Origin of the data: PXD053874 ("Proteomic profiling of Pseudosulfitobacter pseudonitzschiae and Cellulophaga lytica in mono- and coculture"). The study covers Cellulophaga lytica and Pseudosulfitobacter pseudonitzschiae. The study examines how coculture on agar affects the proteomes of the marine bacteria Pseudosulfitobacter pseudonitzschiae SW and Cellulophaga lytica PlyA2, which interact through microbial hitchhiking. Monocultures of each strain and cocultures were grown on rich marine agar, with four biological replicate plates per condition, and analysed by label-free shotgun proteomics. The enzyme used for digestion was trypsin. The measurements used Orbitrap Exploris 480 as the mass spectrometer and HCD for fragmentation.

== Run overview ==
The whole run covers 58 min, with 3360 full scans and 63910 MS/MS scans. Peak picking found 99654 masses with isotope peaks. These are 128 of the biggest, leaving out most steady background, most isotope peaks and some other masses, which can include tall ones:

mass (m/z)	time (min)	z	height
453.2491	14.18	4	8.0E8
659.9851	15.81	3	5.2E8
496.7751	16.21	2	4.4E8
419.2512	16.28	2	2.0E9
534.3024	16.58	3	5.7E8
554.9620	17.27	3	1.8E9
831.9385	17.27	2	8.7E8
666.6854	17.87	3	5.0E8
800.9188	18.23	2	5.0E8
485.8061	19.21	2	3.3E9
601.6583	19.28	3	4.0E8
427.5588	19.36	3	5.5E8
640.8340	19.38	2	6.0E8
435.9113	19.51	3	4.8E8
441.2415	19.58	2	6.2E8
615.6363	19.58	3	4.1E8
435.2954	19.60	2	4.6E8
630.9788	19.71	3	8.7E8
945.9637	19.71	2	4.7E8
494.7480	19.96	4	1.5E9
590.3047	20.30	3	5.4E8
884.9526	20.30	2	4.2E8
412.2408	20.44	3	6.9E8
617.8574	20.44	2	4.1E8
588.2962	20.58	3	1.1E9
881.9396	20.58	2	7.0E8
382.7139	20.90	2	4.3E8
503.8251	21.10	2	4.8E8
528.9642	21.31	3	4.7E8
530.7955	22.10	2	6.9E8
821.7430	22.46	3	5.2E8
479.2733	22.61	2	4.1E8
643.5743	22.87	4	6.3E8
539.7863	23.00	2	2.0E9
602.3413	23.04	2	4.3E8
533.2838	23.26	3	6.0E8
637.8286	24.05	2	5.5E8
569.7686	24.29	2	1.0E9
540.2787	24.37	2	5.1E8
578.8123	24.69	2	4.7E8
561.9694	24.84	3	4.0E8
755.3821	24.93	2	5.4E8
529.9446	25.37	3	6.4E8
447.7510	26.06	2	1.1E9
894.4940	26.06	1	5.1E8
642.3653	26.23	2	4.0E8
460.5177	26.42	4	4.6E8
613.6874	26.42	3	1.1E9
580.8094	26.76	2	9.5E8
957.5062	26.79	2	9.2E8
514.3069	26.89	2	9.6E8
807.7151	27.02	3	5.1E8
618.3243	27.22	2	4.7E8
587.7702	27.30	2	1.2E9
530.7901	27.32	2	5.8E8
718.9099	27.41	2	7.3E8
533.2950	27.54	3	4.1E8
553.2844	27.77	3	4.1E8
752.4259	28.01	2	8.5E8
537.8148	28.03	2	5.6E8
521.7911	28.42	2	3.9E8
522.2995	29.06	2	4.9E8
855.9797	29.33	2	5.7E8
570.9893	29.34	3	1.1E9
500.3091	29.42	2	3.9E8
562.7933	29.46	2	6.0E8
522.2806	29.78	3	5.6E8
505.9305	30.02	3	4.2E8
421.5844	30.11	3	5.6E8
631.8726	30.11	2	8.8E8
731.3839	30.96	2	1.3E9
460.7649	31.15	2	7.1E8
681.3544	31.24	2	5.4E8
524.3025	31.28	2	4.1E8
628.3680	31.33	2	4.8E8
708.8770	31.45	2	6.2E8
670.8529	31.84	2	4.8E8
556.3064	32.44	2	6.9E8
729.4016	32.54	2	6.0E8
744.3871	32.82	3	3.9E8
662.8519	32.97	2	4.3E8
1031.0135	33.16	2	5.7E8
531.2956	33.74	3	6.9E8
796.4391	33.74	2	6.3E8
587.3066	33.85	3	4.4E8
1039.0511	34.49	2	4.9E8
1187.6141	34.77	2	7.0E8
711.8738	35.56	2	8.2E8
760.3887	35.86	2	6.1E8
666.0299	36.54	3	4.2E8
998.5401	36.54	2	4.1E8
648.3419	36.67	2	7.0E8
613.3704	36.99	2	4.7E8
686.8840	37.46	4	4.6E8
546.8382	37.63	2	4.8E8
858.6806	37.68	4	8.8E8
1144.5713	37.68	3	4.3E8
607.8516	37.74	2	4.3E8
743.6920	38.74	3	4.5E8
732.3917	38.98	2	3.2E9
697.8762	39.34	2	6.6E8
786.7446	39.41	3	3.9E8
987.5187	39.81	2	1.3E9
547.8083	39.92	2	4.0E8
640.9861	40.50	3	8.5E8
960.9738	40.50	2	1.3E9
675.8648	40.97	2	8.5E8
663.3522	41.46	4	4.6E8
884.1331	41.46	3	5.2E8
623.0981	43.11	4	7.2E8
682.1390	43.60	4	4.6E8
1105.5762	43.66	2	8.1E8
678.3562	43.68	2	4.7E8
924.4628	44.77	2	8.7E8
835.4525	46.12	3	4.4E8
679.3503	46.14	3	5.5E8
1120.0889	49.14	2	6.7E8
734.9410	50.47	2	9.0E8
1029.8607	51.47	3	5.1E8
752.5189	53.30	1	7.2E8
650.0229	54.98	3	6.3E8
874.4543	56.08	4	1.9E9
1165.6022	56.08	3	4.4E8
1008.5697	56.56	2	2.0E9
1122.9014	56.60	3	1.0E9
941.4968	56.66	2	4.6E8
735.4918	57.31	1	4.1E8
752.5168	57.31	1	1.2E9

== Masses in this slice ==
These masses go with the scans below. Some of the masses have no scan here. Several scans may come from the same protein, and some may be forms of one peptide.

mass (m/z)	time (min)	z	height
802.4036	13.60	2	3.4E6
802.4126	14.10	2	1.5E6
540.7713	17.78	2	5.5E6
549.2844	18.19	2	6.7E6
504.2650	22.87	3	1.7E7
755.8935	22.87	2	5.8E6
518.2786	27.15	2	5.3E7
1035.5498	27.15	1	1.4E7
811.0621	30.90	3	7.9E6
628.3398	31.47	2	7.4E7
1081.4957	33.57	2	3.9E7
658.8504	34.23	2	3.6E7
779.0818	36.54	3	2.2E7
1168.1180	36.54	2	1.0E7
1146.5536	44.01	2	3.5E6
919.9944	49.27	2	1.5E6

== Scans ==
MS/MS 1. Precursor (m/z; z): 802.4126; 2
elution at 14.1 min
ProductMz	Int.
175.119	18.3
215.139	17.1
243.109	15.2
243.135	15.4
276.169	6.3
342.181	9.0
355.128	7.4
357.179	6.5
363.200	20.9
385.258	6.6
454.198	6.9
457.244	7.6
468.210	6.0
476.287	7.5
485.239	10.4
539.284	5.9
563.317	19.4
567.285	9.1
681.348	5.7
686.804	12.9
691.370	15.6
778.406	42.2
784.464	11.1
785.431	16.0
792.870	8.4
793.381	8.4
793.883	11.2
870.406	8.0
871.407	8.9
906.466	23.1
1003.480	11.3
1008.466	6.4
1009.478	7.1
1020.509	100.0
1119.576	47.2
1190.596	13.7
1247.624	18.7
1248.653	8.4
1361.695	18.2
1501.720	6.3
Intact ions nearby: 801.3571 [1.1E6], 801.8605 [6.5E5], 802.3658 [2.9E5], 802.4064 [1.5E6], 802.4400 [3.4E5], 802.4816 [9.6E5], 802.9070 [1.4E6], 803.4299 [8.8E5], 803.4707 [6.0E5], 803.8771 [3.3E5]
Marked peaks:
175.119,y1
276.169,y2
363.200,y3
476.287,y4
563.317,y5
691.370,y6
778.406,y7
906.466,y8
1020.509,y9
1119.576,y10
1190.596,y11
1247.624,y12
1361.695,y13
681.348,y13 2+
243.135,b2
357.179,b3
485.239,b5
1003.480,y9-NH3
468.210,b5-NH3
567.285,b6-NH3
215.139,a2
457.244,a5
793.883,precursor-NH3 2+
243.109,internal NQ
342.181,internal VNQ
Top candidate: LENGAVNQSQSLSTR
ID confidence: very likely
From: TonB-dependent receptor plug (Celly_0671, F0RBA3)

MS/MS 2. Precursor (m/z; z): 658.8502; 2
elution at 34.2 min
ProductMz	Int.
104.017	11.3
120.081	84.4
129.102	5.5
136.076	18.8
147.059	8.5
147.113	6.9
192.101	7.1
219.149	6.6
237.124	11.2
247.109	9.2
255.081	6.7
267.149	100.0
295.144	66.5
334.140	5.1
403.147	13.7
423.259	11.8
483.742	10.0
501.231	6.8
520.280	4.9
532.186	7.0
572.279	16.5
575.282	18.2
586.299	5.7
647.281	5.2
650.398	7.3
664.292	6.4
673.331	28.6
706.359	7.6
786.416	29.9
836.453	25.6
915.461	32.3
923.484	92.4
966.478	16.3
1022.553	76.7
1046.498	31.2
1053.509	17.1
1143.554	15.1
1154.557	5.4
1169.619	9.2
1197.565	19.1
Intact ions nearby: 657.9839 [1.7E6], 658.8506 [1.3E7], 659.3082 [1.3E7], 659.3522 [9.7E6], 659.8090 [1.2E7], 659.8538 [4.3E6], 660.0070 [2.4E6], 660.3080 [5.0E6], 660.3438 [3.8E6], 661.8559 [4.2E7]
Marked peaks:
147.113,y1
423.259,y3
836.453,y7
923.484,y8
1022.553,y9
1169.619,y10
295.144,b2
129.102,y1-H2O
267.149,a2
120.081,Imm-F
136.076,Imm-Y
Top candidate: FFVSGENLYLK
ID confidence: near certain
From: TonB-dependent receptor plug (Celly_0671, F0RBA3)
Likely also present: YTSPYWLMEK, 2+, precursor 659.31. Ions: y4 520.280, y5 706.359, y7 966.478, y8 1053.509, y9 1154.557

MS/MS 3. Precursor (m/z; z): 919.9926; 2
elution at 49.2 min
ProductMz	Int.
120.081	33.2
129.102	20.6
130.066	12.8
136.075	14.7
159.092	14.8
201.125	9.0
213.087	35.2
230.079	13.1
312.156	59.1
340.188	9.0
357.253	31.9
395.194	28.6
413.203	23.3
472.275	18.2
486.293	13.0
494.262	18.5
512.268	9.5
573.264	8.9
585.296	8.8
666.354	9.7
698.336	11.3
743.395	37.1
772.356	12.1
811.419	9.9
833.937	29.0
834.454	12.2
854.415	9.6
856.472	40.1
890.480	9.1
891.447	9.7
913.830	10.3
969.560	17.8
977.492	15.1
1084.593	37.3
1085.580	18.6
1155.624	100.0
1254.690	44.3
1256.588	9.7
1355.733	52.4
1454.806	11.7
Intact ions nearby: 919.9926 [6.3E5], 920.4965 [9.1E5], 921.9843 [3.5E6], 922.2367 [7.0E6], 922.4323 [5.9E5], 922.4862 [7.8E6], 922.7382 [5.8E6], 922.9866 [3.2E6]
Marked peaks: no ion series assigned
Top candidate: not identified

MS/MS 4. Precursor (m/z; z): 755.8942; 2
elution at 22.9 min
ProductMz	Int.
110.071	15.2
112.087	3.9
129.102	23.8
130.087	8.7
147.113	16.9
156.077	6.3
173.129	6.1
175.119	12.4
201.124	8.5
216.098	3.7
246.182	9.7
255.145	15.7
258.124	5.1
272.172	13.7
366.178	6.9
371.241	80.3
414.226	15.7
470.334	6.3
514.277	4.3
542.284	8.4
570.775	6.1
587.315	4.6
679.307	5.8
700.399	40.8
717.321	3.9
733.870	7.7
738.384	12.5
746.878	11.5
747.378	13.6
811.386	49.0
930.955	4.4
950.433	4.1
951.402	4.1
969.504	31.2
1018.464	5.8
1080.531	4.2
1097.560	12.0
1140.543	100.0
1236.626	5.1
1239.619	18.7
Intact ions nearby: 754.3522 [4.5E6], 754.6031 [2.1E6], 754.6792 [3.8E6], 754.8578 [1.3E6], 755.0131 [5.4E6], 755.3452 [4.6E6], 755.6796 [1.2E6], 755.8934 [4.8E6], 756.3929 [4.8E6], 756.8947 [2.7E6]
Marked peaks:
175.119,y1
272.172,y2
371.241,y3
587.315,y5
700.399,y6
969.504,y9
1097.560,y10
258.124,b2
414.226,b3
542.284,b4
811.386,b7
1140.543,b10
570.775,b10 2+
1239.619,b11
255.145,y2-NH3
1080.531,y10-NH3
1236.626,y11-NH3
747.378,precursor-NH3 2+
112.087,Imm-R-NH3
Top candidate: AWRQPGDITDVPR
ID confidence: near certain
From: TonB-dependent receptor plug (Celly_0671, F0RBA3)

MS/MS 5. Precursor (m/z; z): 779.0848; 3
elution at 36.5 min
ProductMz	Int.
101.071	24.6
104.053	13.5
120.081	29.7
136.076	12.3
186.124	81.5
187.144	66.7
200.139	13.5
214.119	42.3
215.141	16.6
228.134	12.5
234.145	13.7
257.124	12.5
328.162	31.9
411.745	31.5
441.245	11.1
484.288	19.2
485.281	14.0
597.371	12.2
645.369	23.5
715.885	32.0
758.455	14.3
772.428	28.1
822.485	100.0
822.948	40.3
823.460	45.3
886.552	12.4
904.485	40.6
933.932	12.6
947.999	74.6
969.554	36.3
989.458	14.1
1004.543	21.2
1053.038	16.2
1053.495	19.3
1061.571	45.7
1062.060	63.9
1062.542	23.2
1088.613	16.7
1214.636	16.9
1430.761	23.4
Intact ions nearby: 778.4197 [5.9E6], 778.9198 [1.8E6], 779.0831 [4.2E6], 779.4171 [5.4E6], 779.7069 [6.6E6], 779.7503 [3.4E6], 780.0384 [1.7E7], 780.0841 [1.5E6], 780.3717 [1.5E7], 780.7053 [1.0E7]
Marked peaks:
645.369,y6
758.455,y7
886.552,y8
1088.613,y10
1430.761,y14
715.885,y14 2+
772.428,y15 2+
822.948,y16 2+
904.485,y17 2+
947.999,y18 2+
1004.543,y19 2+
1061.571,y20 2+
214.119,b2
328.162,b3
441.245,b4
1053.038,y20-NH3 2+
186.124,a2
200.139,internal NL-CO
228.134,internal NL
136.076,Imm-Y
Top candidate: NVNLSYTLGGDISDKLGVNSLR
ID confidence: near certain
From: TonB-dependent receptor plug (Celly_0671, F0RBA3)
Likely also present: TLQQYMDENGGMFPQLHISK, 3+, precursor 779.71. Ions: b2 215.141, y2 234.145, y4 484.288, y5 597.371, y7 822.485, y8 969.554, y11 1214.636

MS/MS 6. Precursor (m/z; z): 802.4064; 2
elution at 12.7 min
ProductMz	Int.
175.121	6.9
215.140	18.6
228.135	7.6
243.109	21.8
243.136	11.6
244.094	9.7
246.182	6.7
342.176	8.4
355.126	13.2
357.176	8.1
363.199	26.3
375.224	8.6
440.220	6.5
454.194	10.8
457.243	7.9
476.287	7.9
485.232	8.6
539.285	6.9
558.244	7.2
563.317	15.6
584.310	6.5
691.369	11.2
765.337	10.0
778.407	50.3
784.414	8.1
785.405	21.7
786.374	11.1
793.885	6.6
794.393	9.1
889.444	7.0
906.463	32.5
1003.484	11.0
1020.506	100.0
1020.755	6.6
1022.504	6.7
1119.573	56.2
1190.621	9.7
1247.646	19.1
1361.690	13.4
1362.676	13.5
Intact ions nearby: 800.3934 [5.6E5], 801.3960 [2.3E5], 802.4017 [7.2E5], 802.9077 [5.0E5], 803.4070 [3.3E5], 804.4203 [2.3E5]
Same precursor as scan 1. Recurring here: scan 1's y6, y7, y8, y9, y10, y11, y12 and y13.
Marked peaks:
175.121,y1
363.199,y3
476.287,y4
563.317,y5
691.369,y6
778.407,y7
906.463,y8
1020.506,y9
1119.573,y10
1190.621,y11
1247.646,y12
1361.690,y13
243.136,b2
357.176,b3
485.232,b5
584.310,b6
889.444,y8-NH3
1003.484,y9-NH3
215.140,a2
457.243,a5
793.885,precursor-NH3 2+
228.135,internal GAV
243.109,internal NQ
244.094,internal EN
342.176,internal VNQ
794.393,precursor-NH3 2+ isotope
Top candidate: LENGAVNQSQSLSTR
ID confidence: near certain
From: TonB-dependent receptor plug (Celly_0671, F0RBA3)

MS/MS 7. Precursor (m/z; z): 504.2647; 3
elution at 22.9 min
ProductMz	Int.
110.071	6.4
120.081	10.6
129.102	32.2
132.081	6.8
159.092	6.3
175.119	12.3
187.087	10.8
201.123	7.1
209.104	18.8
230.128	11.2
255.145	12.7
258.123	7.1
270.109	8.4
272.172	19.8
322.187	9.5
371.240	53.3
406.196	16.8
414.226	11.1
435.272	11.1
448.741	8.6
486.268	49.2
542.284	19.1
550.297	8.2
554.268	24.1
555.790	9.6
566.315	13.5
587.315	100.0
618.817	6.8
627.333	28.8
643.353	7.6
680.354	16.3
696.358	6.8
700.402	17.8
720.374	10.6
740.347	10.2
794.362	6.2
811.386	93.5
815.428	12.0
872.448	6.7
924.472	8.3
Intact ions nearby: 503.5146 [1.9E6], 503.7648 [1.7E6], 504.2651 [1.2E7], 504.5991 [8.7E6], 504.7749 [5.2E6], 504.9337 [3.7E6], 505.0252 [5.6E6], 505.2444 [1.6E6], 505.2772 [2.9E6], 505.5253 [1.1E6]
The same neutral mass as scan 4, in a different charge state and at about the same time. Recurring here: that scan's b3, b4, b7, y1, y2, y3, y5 and y6.
Marked peaks:
175.119,y1
272.172,y2
371.240,y3
486.268,y4
587.315,y5
700.402,y6
815.428,y7
872.448,y8
627.333,y11 2+
720.374,y12 2+
258.123,b2
414.226,b3
542.284,b4
696.358,b6
811.386,b7
406.196,b7 2+
924.472,b8
255.145,y2-NH3
618.817,y11-NH3 2+
794.362,b7-NH3
230.128,a2
270.109,internal PGD
159.092,Imm-W
Top candidate: AWRQPGDITDVPR
ID confidence: near certain
From: TonB-dependent receptor plug (Celly_0671, F0RBA3)
Likely also present: AHLLDEKVTSNKNMFIR, 4+, precursor 504.77. Ions: b2 209.104, b3 322.187, b4 435.272, b5 550.297, y4 566.315, y5 680.354

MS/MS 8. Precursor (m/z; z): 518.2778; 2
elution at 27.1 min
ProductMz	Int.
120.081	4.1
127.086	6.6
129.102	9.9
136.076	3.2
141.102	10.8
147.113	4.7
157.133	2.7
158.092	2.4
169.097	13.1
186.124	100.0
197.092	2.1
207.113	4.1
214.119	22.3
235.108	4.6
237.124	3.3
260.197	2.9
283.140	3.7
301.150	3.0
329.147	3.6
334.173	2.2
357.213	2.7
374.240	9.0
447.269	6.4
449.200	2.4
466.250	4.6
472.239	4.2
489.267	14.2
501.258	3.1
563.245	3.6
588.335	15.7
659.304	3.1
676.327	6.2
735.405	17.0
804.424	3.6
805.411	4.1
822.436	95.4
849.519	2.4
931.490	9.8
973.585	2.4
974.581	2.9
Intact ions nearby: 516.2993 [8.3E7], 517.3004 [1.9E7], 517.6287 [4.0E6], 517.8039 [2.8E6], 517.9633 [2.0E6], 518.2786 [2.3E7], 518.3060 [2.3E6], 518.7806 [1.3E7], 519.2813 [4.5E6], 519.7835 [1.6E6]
Marked peaks:
147.113,y1
260.197,y2
374.240,y3
489.267,y4
588.335,y5
735.405,y6
822.436,y7
214.119,b2
301.150,b3
129.102,y1-H2O
357.213,y3-NH3
472.239,y4-NH3
804.424,y7-H2O
805.411,y7-NH3
197.092,b2-NH3
283.140,b3-H2O
186.124,a2
207.113,internal SF-CO
235.108,internal SF
329.147,internal VDN
334.173,internal VSF
449.200,internal SFVD
120.081,Imm-F
Top candidate: NVSFVDNLK
ID confidence: near certain
From: TonB-dependent receptor plug (Celly_0671, F0RBA3)

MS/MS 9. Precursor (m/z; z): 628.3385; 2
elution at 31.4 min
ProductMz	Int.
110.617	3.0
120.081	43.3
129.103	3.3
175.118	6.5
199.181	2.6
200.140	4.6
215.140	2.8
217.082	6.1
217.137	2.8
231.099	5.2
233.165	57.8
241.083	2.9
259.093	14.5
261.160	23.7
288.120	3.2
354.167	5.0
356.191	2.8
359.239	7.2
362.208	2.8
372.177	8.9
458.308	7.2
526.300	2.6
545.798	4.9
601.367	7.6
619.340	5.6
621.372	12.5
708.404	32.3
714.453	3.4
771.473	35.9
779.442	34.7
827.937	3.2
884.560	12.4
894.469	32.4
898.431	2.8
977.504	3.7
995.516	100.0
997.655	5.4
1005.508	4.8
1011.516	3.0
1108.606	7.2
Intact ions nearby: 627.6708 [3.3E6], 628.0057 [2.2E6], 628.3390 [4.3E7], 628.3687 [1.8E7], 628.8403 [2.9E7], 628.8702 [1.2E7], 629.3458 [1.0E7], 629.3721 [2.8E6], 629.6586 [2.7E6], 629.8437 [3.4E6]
Marked peaks:
175.118,y1
359.239,y3
458.308,y4
621.372,y5
708.404,y6
779.442,y7
894.469,y8
995.516,y9
1108.606,y10
261.160,b2
362.208,b3
977.504,y9-H2O
545.798,y10-H2O 2+
233.165,a2
215.140,internal LT
217.082,internal TD
288.120,internal TDA
120.081,Imm-F
Top candidate: FLTDASYVALR
ID confidence: near certain
From: TonB-dependent receptor plug (Celly_0671, F0RBA3)
Likely also present: EELIGINAGIVK, 2+, precursor 628.37. Ions: b2 259.093, b3 372.177, y6 601.367, y7 714.453, y8 771.473, y9 884.560

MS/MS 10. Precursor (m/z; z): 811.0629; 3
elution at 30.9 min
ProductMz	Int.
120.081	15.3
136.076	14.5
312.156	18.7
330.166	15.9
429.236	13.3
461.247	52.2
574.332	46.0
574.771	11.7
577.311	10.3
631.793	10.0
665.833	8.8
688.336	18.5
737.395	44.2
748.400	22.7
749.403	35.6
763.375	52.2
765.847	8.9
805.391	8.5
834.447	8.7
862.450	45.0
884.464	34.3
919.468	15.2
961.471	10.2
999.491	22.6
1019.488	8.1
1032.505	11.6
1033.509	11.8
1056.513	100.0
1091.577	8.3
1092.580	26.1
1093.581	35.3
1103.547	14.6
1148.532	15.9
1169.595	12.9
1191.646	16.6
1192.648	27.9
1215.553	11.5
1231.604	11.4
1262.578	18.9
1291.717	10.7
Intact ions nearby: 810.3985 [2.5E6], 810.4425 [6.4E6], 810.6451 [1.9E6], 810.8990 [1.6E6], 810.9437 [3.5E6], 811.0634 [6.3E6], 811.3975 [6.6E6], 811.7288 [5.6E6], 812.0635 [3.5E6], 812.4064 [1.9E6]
Marked peaks:
461.247,y4
574.332,y5
737.395,y6
884.464,y7
999.491,y8
1056.513,y9
1169.595,y10
577.311,b5
763.375,b7
862.450,b8
919.468,b9
1033.509,b10
1148.532,b11
574.771,b11 2+
1262.578,b12
631.793,b12 2+
688.336,b13 2+
765.847,b15-NH3 2+
834.447,a8
805.391,precursor-NH3 3+
120.081,Imm-F
136.076,Imm-Y
Top candidate: LRGSYGEVGNDNLGDFYISQAR
ID confidence: near certain
From: TonB-dependent receptor plug (Celly_0671, F0RBA3)

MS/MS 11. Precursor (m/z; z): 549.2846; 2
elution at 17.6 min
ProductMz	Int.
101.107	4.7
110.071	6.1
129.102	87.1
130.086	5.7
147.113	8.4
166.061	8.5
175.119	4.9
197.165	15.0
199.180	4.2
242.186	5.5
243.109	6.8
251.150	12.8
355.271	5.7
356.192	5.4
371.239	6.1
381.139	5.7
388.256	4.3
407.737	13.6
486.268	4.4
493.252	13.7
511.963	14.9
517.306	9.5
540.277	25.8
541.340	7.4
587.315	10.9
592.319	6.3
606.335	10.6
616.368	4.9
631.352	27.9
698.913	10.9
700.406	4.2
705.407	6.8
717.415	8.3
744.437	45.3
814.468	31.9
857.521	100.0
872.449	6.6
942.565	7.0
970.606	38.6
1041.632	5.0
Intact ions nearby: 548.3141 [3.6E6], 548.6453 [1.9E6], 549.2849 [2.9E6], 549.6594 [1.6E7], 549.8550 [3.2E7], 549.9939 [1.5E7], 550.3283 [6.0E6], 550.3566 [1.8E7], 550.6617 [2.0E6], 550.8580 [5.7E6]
Relative to scan 7, the neutral mass is about 413.22 Da lighter. Recurring here: that scan's y1, y3, y4, y5, y6 and y8.
Marked peaks:
175.119,y1
371.239,y3
486.268,y4
587.315,y5
700.406,y6
872.449,y8
381.139,b4-NH3
540.277,precursor-H2O 2+
Top candidate: QPGDITDVPR
ID confidence: very likely
From: TonB-dependent receptor plug (Celly_0671, F0RBA3)
Likely also present: IHNQIVKPTVEGLAK, 3+, precursor 549.66. Ions: y1 147.113, b2 251.150, y4 388.256, b4 493.252, b5 606.335, y6 616.368, b6 705.407, y7 717.415, y8 814.468, y9 942.565, y10 1041.632

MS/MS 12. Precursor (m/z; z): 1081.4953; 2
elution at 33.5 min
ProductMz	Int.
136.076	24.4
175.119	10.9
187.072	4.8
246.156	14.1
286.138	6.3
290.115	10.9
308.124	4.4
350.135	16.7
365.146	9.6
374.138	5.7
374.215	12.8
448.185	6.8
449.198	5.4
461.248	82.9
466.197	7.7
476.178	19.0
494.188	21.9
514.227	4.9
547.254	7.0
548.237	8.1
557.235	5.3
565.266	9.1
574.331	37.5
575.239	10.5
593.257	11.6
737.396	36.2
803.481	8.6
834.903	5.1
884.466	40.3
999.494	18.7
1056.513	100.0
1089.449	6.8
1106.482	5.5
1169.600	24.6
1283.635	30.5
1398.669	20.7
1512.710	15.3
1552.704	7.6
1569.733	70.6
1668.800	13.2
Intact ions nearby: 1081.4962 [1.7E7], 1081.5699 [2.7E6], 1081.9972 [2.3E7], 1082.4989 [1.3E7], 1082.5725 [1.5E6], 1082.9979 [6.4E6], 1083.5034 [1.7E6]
Relative to scan 10, this peptide measures about 269.19 Da lighter. Recurring here: scan 10's y4, y5, y6, y7, y8, y9 and y10. Moved by the same mass: scan 10's b5 to 308.124 (b3 here), b7 to 494.188 (b5 here), b8 to 593.257 (b6 here).
Marked peaks:
175.119,y1
246.156,y2
374.215,y3
461.248,y4
574.331,y5
737.396,y6
884.466,y7
999.494,y8
1056.513,y9
1169.600,y10
1283.635,y11
1398.669,y12
1512.710,y13
1569.733,y14
1668.800,y15
834.903,y15 2+
308.124,b3
365.146,b4
494.188,b5
593.257,b6
1106.482,b11
1552.704,y14-NH3
290.115,b3-H2O
476.178,b5-H2O
1089.449,b11-NH3
466.197,a5
565.266,a6
187.072,internal GE
286.138,internal GEV
350.135,internal YGE
136.076,Imm-Y
Top candidate: GSYGEVGNDNLGDFYISQAR
ID confidence: near certain
From: TonB-dependent receptor plug (Celly_0671, F0RBA3)

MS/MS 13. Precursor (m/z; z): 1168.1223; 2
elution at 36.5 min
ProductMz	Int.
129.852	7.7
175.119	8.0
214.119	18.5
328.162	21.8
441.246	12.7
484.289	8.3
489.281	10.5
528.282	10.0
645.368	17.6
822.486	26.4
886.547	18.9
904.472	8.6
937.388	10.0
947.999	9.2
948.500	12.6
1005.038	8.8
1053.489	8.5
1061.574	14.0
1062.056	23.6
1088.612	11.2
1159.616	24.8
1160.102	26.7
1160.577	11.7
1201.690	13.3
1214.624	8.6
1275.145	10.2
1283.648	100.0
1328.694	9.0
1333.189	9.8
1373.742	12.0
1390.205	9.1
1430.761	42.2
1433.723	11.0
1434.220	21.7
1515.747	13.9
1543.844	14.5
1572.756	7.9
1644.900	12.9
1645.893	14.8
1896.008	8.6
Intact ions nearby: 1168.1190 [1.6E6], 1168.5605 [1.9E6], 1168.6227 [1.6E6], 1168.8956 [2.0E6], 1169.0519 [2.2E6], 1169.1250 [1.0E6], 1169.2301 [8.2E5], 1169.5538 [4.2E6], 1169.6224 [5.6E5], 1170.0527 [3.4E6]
The same neutral mass as scan 5, at another charge and at about the same time. The peaks in common include scan 5's b2, b3, b4, y6, y8, y10, y14 and y18 2+.
Marked peaks:
175.119,y1
489.281,y4
645.368,y6
886.547,y8
1088.612,y10
1201.690,y11
1373.742,y13
1430.761,y14
1543.844,y15
1644.900,y16
947.999,y18 2+
214.119,b2
328.162,b3
441.246,b4
528.282,b5
948.500,y18 2+ isotope
1645.893,y16 isotope
Top candidate: NVNLSYTLGGDISDKLGVNSLR
ID confidence: near certain
From: TonB-dependent receptor plug (Celly_0671, F0RBA3)

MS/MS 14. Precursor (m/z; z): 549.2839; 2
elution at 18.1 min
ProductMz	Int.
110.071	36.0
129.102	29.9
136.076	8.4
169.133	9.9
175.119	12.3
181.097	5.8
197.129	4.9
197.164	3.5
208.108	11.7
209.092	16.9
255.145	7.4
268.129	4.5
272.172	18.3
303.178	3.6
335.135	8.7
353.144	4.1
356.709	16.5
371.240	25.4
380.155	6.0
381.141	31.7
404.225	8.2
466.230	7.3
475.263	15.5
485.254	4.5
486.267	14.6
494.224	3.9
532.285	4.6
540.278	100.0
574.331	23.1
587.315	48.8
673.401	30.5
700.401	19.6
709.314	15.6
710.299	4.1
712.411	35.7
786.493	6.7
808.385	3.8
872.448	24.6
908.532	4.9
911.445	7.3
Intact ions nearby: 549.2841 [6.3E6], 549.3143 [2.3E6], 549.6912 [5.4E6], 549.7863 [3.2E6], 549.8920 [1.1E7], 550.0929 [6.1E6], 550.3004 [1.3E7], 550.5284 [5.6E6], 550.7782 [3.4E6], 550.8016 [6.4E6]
Same precursor as scan 11 and at about the same time. Shared peaks include scan 11's y1, y3, y4, y5, y6 and y8.
Marked peaks:
175.119,y1
272.172,y2
371.240,y3
486.267,y4
587.315,y5
700.401,y6
872.448,y8
485.254,y9 2+
208.108,b2-H2O
209.092,b2-NH3
380.155,b4-H2O
381.141,b4-NH3
494.224,b5-NH3
709.314,b7-H2O
710.299,b7-NH3
808.385,b8-H2O
255.145,a3
540.278,precursor-H2O 2+
169.133,internal VP-CO
197.129,internal VP
Top candidate: QPGDITDVPR
ID confidence: near certain
From: TonB-dependent receptor plug (Celly_0671, F0RBA3)

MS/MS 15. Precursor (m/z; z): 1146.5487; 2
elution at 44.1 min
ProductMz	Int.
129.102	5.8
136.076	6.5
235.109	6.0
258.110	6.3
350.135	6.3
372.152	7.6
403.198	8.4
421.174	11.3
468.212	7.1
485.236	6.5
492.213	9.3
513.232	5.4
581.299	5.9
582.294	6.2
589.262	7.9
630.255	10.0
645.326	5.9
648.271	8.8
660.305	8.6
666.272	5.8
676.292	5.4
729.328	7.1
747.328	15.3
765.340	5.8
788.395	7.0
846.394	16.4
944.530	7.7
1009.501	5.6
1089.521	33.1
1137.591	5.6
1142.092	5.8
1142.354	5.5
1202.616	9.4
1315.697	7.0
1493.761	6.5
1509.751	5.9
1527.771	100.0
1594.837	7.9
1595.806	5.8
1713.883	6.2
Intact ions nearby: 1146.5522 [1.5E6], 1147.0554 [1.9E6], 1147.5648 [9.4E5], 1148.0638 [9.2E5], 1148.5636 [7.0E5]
Marked peaks:
645.326,y5
846.394,y7
1089.521,y10
1202.616,y11
1315.697,y12
1527.771,y14
1713.883,y16
235.109,b2
421.174,b4
492.213,b5
666.272,b7
765.340,b8
129.102,y1-H2O
1509.751,y14-H2O
648.271,b7-H2O
747.328,b8-H2O
258.110,internal ADA
350.135,internal YAD
136.076,Imm-Y
Top candidate: AYADASSVPDLIGSVSNSFTYK
ID confidence: very likely
From: TonB-dependent receptor plug (Celly_0671, F0RBA3)

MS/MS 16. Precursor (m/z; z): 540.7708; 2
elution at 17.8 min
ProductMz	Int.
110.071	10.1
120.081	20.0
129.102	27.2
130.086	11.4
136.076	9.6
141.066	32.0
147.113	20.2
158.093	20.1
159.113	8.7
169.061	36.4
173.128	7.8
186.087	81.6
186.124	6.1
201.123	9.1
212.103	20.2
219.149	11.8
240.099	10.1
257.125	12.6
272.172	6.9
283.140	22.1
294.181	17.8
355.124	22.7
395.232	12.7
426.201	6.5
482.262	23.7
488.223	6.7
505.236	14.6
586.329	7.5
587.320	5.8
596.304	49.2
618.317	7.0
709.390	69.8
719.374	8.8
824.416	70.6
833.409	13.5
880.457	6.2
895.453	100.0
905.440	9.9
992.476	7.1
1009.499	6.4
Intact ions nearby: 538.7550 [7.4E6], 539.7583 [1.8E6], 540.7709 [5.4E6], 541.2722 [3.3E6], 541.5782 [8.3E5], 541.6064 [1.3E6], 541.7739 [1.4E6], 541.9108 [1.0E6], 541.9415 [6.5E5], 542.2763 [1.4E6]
Marked peaks:
272.172,y2
587.320,y5
158.093,y1-NH3
Top candidate: [-17.0265]-QPGDITDVPR
ID confidence: toss-up
From: TonB-dependent receptor plug (Celly_0671, F0RBA3), if the peptide is right

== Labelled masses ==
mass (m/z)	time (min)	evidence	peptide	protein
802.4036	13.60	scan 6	LENGAVNQSQSLSTR	TonB-dependent receptor plug (F0RBA3)
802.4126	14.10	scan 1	LENGAVNQSQSLSTR	TonB-dependent receptor plug (F0RBA3)
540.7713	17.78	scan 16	[-17.0265]-QPGDITDVPR (uncertain)	TonB-dependent receptor plug (F0RBA3), if the peptide is right
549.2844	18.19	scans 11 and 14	QPGDITDVPR	TonB-dependent receptor plug (F0RBA3)
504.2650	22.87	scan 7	AWRQPGDITDVPR	TonB-dependent receptor plug (F0RBA3)
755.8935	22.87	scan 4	AWRQPGDITDVPR	TonB-dependent receptor plug (F0RBA3)
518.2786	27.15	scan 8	NVSFVDNLK	TonB-dependent receptor plug (F0RBA3)
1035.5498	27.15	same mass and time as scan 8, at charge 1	NVSFVDNLK	TonB-dependent receptor plug (F0RBA3)
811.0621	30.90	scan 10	LRGSYGEVGNDNLGDFYISQAR	TonB-dependent receptor plug (F0RBA3)
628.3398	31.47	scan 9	FLTDASYVALR	TonB-dependent receptor plug (F0RBA3)
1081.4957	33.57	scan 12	GSYGEVGNDNLGDFYISQAR	TonB-dependent receptor plug (F0RBA3)
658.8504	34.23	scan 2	FFVSGENLYLK	TonB-dependent receptor plug (F0RBA3)
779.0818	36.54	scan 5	NVNLSYTLGGDISDKLGVNSLR	TonB-dependent receptor plug (F0RBA3)
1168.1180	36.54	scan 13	NVNLSYTLGGDISDKLGVNSLR	TonB-dependent receptor plug (F0RBA3)
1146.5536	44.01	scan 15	AYADASSVPDLIGSVSNSFTYK	TonB-dependent receptor plug (F0RBA3)
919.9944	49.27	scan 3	unlabelled	-

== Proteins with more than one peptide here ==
- Scans 1, 2, 4, 5, 6, 7, 8, 9, 10, 11, 12, 13, 14 and 15: 10 peptides of TonB-dependent receptor plug (Celly_0671, F0RBA3). These scans cover residues 660-690, 877-898 and 939-1010 of its 1045 residues. Scan 16 may belong here too.